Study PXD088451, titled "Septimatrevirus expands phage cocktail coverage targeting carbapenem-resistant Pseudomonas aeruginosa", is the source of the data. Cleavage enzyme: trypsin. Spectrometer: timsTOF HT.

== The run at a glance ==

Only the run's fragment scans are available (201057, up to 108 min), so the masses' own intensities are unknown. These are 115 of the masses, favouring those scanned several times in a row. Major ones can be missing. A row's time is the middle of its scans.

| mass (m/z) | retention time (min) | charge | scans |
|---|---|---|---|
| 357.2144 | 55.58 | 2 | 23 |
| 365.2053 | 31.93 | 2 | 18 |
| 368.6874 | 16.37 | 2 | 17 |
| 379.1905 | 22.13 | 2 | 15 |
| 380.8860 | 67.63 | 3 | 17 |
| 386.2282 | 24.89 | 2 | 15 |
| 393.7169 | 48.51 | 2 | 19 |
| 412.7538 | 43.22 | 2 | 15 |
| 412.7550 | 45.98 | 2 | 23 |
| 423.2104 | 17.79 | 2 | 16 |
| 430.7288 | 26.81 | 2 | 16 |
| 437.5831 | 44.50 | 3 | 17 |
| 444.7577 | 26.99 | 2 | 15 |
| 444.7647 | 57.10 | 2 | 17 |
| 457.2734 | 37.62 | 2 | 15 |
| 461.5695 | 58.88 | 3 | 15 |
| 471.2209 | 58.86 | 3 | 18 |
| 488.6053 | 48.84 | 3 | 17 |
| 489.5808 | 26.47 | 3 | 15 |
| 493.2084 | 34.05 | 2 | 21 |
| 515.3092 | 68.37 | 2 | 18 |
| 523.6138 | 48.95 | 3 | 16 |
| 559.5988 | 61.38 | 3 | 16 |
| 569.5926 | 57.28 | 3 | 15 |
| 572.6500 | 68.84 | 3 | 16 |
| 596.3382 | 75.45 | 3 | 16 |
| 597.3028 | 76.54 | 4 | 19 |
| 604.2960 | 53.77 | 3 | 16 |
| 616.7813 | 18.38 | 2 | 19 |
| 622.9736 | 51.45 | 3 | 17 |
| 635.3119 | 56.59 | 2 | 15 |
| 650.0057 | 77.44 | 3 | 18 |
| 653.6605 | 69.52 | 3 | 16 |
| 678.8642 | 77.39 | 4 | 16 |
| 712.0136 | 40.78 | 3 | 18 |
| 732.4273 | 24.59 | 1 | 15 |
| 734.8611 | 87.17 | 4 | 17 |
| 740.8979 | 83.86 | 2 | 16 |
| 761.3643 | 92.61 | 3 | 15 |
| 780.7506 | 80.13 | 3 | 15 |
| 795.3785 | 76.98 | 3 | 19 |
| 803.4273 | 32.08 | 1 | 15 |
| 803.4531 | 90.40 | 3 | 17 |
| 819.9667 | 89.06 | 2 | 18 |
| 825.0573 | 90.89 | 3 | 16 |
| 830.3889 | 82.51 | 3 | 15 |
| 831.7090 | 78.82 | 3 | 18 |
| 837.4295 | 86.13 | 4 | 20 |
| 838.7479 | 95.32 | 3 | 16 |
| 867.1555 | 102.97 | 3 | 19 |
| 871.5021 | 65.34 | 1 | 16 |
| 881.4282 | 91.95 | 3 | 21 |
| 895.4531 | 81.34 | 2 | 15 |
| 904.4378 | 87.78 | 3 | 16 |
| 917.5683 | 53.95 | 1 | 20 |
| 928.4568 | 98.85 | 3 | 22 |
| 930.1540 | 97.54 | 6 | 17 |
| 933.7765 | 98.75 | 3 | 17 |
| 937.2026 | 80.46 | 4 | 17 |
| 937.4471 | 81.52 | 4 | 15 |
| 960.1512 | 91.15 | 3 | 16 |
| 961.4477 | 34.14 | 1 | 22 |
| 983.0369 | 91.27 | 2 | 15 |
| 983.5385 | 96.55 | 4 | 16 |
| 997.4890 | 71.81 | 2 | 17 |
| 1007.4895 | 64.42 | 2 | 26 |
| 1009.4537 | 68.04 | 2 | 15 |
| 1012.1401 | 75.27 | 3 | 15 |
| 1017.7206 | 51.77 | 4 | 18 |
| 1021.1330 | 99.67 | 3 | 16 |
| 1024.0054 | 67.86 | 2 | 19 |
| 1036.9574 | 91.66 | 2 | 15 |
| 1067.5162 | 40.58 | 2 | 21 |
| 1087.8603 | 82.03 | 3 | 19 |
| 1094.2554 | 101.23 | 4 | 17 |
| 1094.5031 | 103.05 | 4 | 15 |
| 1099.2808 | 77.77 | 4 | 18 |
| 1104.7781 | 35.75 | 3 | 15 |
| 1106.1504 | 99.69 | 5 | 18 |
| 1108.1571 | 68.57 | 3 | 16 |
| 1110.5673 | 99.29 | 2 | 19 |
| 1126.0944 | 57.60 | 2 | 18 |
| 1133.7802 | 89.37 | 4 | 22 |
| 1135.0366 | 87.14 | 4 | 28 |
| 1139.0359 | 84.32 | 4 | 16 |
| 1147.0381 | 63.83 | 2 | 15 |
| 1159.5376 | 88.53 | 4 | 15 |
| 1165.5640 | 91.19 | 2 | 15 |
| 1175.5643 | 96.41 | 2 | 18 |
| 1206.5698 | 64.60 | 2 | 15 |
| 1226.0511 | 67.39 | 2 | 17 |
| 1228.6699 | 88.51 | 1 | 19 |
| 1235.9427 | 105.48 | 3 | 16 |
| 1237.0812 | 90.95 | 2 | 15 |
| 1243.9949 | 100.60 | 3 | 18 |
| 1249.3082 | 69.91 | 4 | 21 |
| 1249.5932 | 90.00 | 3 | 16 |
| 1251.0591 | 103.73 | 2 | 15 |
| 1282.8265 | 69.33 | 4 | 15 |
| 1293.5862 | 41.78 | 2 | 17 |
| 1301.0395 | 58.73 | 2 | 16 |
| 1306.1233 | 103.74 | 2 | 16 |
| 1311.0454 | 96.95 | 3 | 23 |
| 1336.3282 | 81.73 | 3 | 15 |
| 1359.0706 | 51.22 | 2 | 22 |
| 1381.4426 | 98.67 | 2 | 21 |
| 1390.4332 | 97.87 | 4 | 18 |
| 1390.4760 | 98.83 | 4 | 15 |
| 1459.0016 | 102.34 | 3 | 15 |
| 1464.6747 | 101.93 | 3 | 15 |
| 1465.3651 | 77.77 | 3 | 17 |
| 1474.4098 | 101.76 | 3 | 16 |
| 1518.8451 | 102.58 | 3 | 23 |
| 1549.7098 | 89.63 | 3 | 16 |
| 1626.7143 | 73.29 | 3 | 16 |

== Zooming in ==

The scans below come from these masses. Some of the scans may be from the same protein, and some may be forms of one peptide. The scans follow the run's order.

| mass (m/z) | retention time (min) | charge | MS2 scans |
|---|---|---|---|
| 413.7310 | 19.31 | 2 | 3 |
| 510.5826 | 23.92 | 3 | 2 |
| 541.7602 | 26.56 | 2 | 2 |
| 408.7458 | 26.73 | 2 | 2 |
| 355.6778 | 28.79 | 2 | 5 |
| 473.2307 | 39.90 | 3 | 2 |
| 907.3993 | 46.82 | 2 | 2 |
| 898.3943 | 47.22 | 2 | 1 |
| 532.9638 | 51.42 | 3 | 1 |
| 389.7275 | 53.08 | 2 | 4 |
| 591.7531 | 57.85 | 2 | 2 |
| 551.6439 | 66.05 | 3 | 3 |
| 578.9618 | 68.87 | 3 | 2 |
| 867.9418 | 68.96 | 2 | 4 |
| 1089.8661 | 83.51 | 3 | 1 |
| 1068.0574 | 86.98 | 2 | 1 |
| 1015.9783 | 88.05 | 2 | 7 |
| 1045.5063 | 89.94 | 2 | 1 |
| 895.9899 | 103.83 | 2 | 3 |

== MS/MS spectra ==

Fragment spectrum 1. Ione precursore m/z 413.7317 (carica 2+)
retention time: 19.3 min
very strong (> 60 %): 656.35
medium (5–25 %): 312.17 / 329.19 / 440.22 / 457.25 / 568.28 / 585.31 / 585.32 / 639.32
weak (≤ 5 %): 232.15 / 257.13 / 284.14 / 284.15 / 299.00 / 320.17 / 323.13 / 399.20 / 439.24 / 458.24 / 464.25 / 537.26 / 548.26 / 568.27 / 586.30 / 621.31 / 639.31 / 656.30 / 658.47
Proposed sequence: AVAQQPGR
Confidence in the match: 0.99
Other contenders: nothing close
Fragment ions: 656.35 -> y6, 585.31 -> y5, 457.25 -> y4, 329.19 -> y3, 568.28 -> y5-17, 639.32 -> y6-17, 312.17 -> y3-17, 440.22 -> y4-17, 320.17 -> y6-17^2, 439.24 -> y4-18

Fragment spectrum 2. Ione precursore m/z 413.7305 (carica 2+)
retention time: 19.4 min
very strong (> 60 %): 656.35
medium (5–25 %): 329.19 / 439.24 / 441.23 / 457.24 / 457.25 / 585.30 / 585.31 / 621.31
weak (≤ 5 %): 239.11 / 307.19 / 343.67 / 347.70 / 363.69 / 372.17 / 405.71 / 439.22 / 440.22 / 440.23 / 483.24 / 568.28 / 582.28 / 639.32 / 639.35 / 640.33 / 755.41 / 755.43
Same precursor as scan 1 and at about the same time. Shared peaks include scan 1's y3, y4, y5 and y6.
Proposed sequence: AVAQQPGR
Confidence in the match: 0.99
Other contenders: nothing close
Fragment ions: 656.35 -> y6, 329.19 -> y3, 457.25 -> y4, 585.31 -> y5, 439.24 -> y4-18, 440.23 -> y4-17, 568.28 -> y5-17, 639.32 -> y6-17, 755.41 -> y7

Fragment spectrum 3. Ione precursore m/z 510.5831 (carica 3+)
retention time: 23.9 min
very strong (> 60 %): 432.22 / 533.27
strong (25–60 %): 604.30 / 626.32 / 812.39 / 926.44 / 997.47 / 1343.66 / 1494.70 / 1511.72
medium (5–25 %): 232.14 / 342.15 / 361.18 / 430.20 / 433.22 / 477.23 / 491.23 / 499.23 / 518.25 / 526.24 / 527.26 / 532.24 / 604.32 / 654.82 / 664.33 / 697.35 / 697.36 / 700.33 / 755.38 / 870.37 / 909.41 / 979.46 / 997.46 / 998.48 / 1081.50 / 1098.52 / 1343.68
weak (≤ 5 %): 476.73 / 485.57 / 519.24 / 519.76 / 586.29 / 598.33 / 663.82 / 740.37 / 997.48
Proposed sequence: GESRPVADNATAEGR
Confidence in the match: 0.99
Other contenders: nothing close
Fragment ions: 533.27 -> y5, 432.22 -> y4, 926.44 -> b9, 626.32 -> b6, 812.39 -> b8, 997.47 -> b10, 604.30 -> y6, 1343.66 -> y13, 697.36 -> b7, 361.18 -> y3, 1081.50 -> b11-17, 1098.52 -> b11, 430.20 -> b4, 232.14 -> y2, 998.48 -> b10 isotope, 979.46 -> b10-18, 527.26 -> b5, 909.41 -> b9-17, 700.33 -> y7-18, 586.29 -> y6-18, 663.82 -> y13-17^2, 598.33 -> a6

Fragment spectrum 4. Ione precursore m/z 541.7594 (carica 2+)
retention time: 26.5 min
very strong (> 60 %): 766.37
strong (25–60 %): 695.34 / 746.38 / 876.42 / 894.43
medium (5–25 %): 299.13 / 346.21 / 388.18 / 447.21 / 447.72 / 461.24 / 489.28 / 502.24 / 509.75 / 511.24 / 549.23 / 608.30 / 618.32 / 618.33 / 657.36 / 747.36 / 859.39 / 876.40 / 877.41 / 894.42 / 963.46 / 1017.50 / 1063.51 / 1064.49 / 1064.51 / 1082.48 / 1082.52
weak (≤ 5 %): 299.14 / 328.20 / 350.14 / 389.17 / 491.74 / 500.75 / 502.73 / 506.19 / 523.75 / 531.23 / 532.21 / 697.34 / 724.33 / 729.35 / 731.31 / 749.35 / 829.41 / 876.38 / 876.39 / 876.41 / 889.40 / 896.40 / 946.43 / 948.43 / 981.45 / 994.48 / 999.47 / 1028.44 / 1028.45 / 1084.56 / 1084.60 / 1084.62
Proposed sequence: TSQASFDQAK
Confidence in the match: 0.99
Other contenders: nothing close
Fragment ions: 766.37 -> y7, 695.34 -> y6, 876.42 -> y8-18, 894.43 -> y8, 877.41 -> y8-17, 608.30 -> y5, 461.24 -> y4, 447.72 -> y8^2, 388.18 -> b4, 346.21 -> y3, 299.13 -> b3-18, 963.46 -> y9-18, 981.45 -> y9, 328.20 -> y3-18, 749.35 -> y7-17, 350.14 -> internal SFD

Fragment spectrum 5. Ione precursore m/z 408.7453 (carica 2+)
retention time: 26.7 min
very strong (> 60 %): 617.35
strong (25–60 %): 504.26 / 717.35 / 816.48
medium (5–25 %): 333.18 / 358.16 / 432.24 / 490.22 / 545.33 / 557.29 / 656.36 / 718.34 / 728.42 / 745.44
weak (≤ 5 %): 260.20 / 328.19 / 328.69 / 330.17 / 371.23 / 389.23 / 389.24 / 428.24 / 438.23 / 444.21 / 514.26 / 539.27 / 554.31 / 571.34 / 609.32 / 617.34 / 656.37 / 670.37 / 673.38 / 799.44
Proposed sequence: AKIDEIK
Confidence in the match: 0.95
Other contenders: nothing close
Fragment ions: 617.35 -> y5, 504.26 -> y4, 816.48 -> parent, 745.44 -> y6, 358.16 -> internal IDE, 557.29 -> b5, 728.42 -> y6-17, 670.37 -> b6, 371.23 -> y3-18, 428.24 -> b4, 389.24 -> y3, 260.20 -> y2
Probably mixed in: GSQLVDAK, charge 2, m/z 409.23; its peaks: 333.18 -> y3, 432.24 -> y4, 545.33 -> y5, 673.38 -> y6

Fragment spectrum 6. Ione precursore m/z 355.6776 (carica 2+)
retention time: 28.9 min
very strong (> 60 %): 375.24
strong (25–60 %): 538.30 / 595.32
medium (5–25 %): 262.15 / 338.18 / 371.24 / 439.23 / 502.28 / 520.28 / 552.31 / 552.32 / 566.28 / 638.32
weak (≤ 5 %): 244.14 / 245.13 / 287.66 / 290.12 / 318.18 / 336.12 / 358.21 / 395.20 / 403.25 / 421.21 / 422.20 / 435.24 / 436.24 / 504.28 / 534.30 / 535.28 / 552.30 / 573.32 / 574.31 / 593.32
Proposed sequence: no confident match

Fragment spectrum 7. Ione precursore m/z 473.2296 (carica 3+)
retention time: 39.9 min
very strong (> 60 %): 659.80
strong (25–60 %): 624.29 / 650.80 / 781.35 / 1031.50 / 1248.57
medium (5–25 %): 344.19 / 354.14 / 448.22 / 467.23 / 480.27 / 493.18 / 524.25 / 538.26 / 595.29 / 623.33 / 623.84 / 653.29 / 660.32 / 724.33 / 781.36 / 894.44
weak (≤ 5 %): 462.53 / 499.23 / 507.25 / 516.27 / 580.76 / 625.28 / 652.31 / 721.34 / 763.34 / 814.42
Proposed sequence: VASEHLGEFSGER
Confidence in the match: 0.99
Other contenders: nothing close
Fragment ions: 659.80 -> y12^2, 624.29 -> y11^2, 781.35 -> y7, 1031.50 -> y9, 650.80 -> y12-18^2, 894.44 -> y8, 448.22 -> y4, 724.33 -> y6, 595.29 -> y5, 524.25 -> b5, 467.23 -> parent-18^3, 580.76 -> y10^2, 507.25 -> y9-18^2, 763.34 -> y7-18

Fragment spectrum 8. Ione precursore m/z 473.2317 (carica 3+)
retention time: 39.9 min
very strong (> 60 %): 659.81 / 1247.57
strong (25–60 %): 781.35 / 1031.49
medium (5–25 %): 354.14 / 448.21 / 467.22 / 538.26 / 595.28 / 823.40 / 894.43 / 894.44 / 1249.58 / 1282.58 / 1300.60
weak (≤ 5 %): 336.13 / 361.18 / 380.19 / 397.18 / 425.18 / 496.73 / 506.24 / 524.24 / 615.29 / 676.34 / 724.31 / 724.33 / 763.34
Same precursor as scan 7 and at about the same time. Shared peaks include that scan's b5, y4, y5, y6, y7, y8, y9 and y12^2.
Proposed sequence: VASEHLGEFSGER
Confidence in the match: 0.99
Other contenders: nothing close
Fragment ions: 659.81 -> y12^2, 1247.57 -> y11, 1031.49 -> y9, 781.35 -> y7, 448.21 -> y4, 1300.60 -> y12-18, 595.28 -> y5, 467.22 -> parent-18^3, 354.14 -> internal SEH, 894.43 -> y8, 823.40 -> b8, 524.24 -> b5, 724.33 -> y6, 425.18 -> internal ASEH, 336.13 -> internal SEH-18, 763.34 -> y7-18, 361.18 -> y3, 506.24 -> b5-18, 380.19 -> internal EHL, 676.34 -> b7-18, 615.29 -> y11-18^2

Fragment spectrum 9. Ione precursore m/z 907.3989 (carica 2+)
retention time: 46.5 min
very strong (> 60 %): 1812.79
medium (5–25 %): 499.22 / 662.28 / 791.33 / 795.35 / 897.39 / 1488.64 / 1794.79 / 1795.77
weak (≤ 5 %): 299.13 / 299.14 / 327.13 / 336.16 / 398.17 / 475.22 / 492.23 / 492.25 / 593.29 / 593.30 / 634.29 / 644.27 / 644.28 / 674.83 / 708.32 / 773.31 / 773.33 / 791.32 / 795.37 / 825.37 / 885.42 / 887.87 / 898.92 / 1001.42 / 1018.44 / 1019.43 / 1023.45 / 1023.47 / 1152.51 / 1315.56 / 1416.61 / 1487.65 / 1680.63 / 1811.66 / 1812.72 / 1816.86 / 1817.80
Proposed sequence: YYATYEN[Deamidated]ISDTSSGNK
Confidence in the match: 0.95
Other contenders: nothing close
Fragment ions: 795.35 -> y8, 499.22 -> b4, 662.28 -> b5, 299.14 -> a2, 398.17 -> b3, 327.13 -> b2, 1023.45 -> y10, 708.32 -> y7, 791.32 -> b6, 1152.51 -> y11, 634.29 -> a5, 1019.43 -> b8, 773.31 -> b6-18, 1315.56 -> y12, 1487.65 -> y14, 593.29 -> y6, 336.16 -> internal YAT, 475.22 -> y5-17, 1416.61 -> y13, 492.25 -> y5, 1001.42 -> b8-18, 644.27 -> b5-18

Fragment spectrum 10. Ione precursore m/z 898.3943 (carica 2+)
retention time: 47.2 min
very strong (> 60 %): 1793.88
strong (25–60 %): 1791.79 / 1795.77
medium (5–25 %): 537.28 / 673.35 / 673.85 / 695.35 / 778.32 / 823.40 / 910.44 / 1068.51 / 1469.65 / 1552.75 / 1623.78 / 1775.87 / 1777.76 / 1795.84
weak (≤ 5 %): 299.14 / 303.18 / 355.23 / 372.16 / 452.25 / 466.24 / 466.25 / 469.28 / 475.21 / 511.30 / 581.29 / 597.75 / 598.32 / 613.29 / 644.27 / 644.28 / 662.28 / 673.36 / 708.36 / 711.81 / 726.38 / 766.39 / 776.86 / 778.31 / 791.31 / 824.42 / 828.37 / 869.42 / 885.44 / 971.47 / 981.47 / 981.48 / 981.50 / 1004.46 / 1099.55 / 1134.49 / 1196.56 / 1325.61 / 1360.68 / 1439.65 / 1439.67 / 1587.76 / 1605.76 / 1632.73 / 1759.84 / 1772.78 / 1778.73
Proposed sequence: no reliable match

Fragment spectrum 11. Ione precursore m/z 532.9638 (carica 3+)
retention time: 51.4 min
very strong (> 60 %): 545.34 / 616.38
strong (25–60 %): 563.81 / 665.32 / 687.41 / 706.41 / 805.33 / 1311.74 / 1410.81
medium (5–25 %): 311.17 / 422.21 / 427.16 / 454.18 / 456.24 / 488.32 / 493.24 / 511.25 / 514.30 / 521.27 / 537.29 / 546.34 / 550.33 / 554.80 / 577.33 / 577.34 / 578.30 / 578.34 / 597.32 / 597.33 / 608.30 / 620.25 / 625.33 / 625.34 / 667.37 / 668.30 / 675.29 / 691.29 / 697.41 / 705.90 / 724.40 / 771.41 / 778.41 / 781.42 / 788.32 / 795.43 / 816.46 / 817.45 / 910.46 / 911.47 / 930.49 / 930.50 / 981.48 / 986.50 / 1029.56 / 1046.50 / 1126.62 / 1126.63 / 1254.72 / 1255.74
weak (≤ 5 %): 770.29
Proposed sequence: GEVGKPVNEAAGSLLR
Confidence in the match: 0.99
Other contenders: nothing close
Fragment ions: 616.38 -> y6, 545.34 -> y5, 1410.81 -> y14, 1311.74 -> y13, 687.41 -> y7, 563.81 -> y11^2, 781.42 -> b8, 1126.62 -> y11, 1254.72 -> y12, 910.46 -> b9, 930.50 -> y9, 705.90 -> y14^2, 816.46 -> y8, 488.32 -> y4, 1029.56 -> y10, 311.17 -> internal PVN, 697.41 -> y14-17^2, 667.37 -> b7, 511.25 -> internal PVNEA, 554.80 -> y11-18^2, 981.48 -> b10

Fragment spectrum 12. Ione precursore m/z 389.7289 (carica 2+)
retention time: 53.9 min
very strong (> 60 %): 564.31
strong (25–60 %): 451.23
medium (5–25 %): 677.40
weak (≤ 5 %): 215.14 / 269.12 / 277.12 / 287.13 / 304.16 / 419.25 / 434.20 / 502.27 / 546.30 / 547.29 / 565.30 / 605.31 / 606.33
Proposed sequence: unassigned

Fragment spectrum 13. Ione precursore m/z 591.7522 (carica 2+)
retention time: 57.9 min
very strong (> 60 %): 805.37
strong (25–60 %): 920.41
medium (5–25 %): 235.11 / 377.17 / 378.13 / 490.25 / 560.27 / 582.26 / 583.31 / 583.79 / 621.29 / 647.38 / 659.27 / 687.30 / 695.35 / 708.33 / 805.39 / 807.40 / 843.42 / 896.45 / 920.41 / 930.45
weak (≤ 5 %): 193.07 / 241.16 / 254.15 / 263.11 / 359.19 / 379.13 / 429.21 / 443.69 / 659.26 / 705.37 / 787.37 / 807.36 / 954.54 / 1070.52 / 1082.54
Proposed sequence: DFDPSMLDDK
Confidence in the match: 0.99
Other contenders: nothing close
Fragment ions: 805.37 -> y7, 920.41 -> y8, 708.33 -> y6, 378.13 -> b3, 235.11 -> a2, 490.25 -> y4, 377.17 -> y3, 659.27 -> internal PSMLDD, 621.29 -> y5, 263.11 -> b2, 787.37 -> y7-18

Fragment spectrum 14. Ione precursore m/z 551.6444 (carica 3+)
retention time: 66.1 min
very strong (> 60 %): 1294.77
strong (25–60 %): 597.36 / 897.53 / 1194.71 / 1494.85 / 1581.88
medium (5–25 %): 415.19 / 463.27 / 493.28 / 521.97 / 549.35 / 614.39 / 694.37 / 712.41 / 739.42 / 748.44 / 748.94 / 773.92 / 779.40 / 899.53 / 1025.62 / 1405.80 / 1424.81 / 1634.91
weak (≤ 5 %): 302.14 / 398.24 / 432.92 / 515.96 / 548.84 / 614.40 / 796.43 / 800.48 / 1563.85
Proposed sequence: ASAETPAKPWNIVLR
Confidence in the match: 0.99
Other contenders: nothing close
Fragment ions: 1294.77 -> y11, 597.36 -> y10^2, 1494.85 -> y13, 897.53 -> y7, 1581.88 -> y14, 712.41 -> y12^2, 1405.80 -> y12-18, 1025.62 -> y8, 739.42 -> y13-17^2, 614.39 -> y5, 694.37 -> internal PAKPWN, 548.84 -> y9^2, 1563.85 -> y14-18, 302.14 -> internal AET, 398.24 -> internal TPAK, 800.48 -> y6

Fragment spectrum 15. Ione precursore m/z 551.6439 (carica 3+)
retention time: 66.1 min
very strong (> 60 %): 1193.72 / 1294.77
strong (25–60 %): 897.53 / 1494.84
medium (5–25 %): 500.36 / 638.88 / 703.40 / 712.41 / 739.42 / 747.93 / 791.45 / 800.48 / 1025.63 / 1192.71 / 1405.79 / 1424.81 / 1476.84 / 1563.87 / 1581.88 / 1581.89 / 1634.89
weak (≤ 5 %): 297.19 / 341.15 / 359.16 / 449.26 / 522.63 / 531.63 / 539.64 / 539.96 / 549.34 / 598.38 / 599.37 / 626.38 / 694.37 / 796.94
Same precursor as scan 14 and at about the same time. Recurring here: scan 14's y6, y7, y8, y11, y12^2, y13 and y14.
Proposed sequence: ASAETPAKPWNIVLR
Confidence in the match: 0.99
Other contenders: nothing close
Fragment ions: 1193.72 -> y10, 1294.77 -> y11, 897.53 -> y7, 1494.84 -> y13, 1581.88 -> y14, 1025.63 -> y8, 747.93 -> y13^2, 1405.79 -> y12-18, 712.41 -> y12^2, 1563.87 -> y14-18, 791.45 -> y14^2, 739.42 -> y13-17^2, 800.48 -> y6, 1476.84 -> y13-18, 703.40 -> y12-18^2, 638.88 -> y11-18^2, 500.36 -> y4, 359.16 -> b4, 694.37 -> internal PAKPWN, 449.26 -> y7^2, 341.15 -> b4-18

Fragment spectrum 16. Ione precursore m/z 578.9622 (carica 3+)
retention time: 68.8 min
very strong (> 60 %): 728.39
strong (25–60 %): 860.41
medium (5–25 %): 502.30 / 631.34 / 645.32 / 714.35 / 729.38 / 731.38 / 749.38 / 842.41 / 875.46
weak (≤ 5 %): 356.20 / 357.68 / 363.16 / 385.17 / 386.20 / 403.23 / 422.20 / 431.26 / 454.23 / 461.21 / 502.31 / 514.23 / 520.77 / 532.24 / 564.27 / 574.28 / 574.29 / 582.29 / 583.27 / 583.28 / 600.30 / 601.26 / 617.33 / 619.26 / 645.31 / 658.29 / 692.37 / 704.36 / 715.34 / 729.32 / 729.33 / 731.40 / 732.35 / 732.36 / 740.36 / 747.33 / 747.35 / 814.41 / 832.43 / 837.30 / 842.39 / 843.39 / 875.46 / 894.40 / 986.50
Proposed sequence: LPTFDASQFPEVQQK
Confidence in the match: 0.99
Other contenders: nothing close
Fragment ions: 728.39 -> y6, 860.41 -> b8, 631.34 -> y5, 842.41 -> b8-18, 875.46 -> y7, 714.35 -> b7-18, 645.32 -> b6, 502.30 -> y4, 532.24 -> internal PTFDA, 617.33 -> a6, 461.21 -> internal PTFD, 403.23 -> y3, 454.23 -> internal PEVQ, 386.20 -> y3-17, 574.29 -> b5, 832.43 -> a8, 582.29 -> internal PEVQQ, 732.36 -> b7, 704.36 -> a7, 843.39 -> b8-17, 356.20 -> internal VQQ, 986.50 -> y8-17

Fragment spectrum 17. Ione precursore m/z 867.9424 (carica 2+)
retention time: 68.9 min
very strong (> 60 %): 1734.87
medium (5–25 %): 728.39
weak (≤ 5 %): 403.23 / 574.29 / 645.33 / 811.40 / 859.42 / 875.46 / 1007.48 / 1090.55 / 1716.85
The same neutral mass as scan 16, in a different charge state and at about the same time. Recurring here: that scan's b5, b6, y3, y6 and y7.
Proposed sequence: LPTFDASQFPEVQQK
Confidence in the match: 0.90
Other contenders: nothing close
Fragment ions: 1734.87 -> parent, 728.39 -> y6, 875.46 -> y7, 859.42 -> parent-17^2, 811.40 -> y14^2, 1007.48 -> b9, 1090.55 -> y9, 403.23 -> y3, 574.29 -> b5, 645.33 -> b6

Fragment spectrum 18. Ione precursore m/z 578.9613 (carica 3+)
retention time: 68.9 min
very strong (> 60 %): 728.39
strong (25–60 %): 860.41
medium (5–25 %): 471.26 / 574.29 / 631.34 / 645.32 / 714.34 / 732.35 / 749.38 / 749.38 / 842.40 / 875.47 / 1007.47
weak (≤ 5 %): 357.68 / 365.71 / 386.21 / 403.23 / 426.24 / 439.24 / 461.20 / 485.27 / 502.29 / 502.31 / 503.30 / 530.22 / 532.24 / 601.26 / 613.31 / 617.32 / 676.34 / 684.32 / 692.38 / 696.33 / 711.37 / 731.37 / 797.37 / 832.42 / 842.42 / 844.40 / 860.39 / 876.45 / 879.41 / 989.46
Same precursor as scan 16 and at about the same time. Shared peaks include scan 16's b6, b7, b8, y3, y4, y5, y6 and y7.
Proposed sequence: LPTFDASQFPEVQQK
Confidence in the match: 0.99
Other contenders: nothing close
Fragment ions: 728.39 -> y6, 860.41 -> b8, 645.32 -> b6, 714.34 -> b7-18, 631.34 -> y5, 732.35 -> b7, 842.40 -> b8-18, 1007.47 -> b9, 875.47 -> y7, 574.29 -> b5, 403.23 -> y3, 832.42 -> a8, 461.20 -> internal PTFD, 989.46 -> b9-18, 502.29 -> y4, 532.24 -> internal PTFDA, 485.27 -> y4-17, 711.37 -> y6-17

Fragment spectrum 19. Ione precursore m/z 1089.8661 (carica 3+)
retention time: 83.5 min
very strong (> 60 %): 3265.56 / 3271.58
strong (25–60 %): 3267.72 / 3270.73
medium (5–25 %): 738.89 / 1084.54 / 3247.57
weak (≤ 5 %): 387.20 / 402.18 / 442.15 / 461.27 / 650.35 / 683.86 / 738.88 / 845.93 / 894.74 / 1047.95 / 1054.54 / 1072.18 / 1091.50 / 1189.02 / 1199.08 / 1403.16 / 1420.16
Proposed sequence: unidentified

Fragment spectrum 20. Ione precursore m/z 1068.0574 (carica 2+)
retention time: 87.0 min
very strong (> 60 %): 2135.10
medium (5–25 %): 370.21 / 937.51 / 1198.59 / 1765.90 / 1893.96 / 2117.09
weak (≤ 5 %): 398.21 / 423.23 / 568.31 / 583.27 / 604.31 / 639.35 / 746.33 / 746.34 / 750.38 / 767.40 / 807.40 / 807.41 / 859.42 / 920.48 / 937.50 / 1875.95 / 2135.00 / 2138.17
Proposed sequence: QLQPTAQGIPLEIYC[Carbamidomethyl]FTR
Confidence in the match: 0.99
Other contenders: nothing close
Fragment ions: 2135.10 -> parent, 1765.90 -> y15, 1198.59 -> y9, 1893.96 -> y16, 370.21 -> b3, 937.51 -> b9, 568.31 -> b5, 746.33 -> y5, 920.48 -> b9-17, 639.35 -> b6, 767.40 -> b7, 1875.95 -> y16-18, 859.42 -> y6, 807.40 -> b8-17, 398.21 -> internal QPTA, 750.38 -> b7-17, 583.27 -> y4, 423.23 -> y3

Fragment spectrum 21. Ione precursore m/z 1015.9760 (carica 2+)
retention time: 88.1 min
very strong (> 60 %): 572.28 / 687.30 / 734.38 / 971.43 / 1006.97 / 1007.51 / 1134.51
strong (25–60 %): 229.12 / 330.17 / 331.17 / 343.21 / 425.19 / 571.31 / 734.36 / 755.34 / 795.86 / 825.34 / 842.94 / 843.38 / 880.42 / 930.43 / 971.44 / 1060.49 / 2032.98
Proposed sequence: DLTLQYYYGNLDDFYK
Confidence in the match: 0.99
Other contenders: nothing close
Fragment ions: 734.38 -> b6, 1134.51 -> y9, 1006.97 -> parent-18^2, 687.30 -> y5, 572.28 -> y4, 971.44 -> y8, 571.31 -> b5, 880.42 -> b7-17, 1060.49 -> b8, 330.17 -> b3, 229.12 -> b2

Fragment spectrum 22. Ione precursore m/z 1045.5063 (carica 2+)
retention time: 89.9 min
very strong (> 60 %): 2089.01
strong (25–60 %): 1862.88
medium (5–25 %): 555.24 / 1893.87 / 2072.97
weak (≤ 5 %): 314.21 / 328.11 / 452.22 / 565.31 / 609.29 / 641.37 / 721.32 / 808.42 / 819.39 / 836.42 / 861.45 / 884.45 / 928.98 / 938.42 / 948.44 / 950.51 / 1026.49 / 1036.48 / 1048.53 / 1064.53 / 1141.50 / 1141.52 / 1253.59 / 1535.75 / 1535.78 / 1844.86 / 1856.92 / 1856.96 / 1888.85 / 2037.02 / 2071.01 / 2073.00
Proposed sequence: LNPDDPAILDSMGWINYR
Confidence in the match: 0.90
Other contenders: nothing close
Fragment ions: 1862.88 -> y16, 555.24 -> b5, 836.42 -> b8, 808.42 -> y6, 565.31 -> y4, 328.11 -> internal PDD, 1036.48 -> parent-18^2, 1535.78 -> y13, 609.29 -> internal PDDPAI, 1026.49 -> y8, 1844.86 -> y16-18, 452.22 -> y3, 819.39 -> b8-17, 1064.53 -> b10, 1141.50 -> y9

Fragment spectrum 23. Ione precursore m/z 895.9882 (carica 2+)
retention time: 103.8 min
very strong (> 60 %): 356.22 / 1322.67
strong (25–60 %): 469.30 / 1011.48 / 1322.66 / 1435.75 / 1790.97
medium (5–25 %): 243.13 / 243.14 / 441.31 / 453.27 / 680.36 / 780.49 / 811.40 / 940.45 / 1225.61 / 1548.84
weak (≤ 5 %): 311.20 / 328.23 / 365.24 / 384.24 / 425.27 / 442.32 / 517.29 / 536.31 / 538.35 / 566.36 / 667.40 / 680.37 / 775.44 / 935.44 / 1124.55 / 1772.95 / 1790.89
Proposed sequence: LELLPTIAEMYEQLK
Confidence in the match: 0.99
Other contenders: nothing close
Fragment ions: 356.22 -> b3, 1790.97 -> parent, 469.30 -> b4, 1011.48 -> y8, 1435.75 -> y12, 1322.66 -> y11, 441.31 -> a4, 243.13 -> b2, 811.40 -> y6, 1225.61 -> y10, 680.36 -> y5, 780.49 -> b7, 1548.84 -> y13, 940.45 -> y7, 566.36 -> b5, 1124.55 -> y9, 667.40 -> b6, 517.29 -> y4, 425.27 -> internal LLPT, 328.23 -> a3

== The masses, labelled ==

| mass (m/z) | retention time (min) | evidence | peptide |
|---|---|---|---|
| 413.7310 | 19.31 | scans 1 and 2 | AVAQQPGR |
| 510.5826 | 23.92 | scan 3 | GESRPVADNATAEGR |
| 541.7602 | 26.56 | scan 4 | TSQASFDQAK |
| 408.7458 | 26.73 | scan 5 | AKIDEIK |
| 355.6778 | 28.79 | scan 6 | not assigned |
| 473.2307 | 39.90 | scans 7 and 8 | VASEHLGEFSGER |
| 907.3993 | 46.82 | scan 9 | YYATYEN[Deamidated]ISDTSSGNK |
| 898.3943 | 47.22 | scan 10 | not assigned |
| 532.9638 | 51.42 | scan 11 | GEVGKPVNEAAGSLLR |
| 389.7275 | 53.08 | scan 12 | not assigned |
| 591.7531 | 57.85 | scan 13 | DFDPSMLDDK |
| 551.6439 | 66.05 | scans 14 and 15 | ASAETPAKPWNIVLR |
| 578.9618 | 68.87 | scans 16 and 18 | LPTFDASQFPEVQQK |
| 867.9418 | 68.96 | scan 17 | LPTFDASQFPEVQQK |
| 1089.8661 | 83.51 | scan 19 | not assigned |
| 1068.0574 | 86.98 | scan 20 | QLQPTAQGIPLEIYC[Carbamidomethyl]FTR |
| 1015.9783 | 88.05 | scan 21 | DLTLQYYYGNLDDFYK |
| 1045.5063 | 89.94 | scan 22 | LNPDDPAILDSMGWINYR |
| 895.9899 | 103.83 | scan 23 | LELLPTIAEMYEQLK |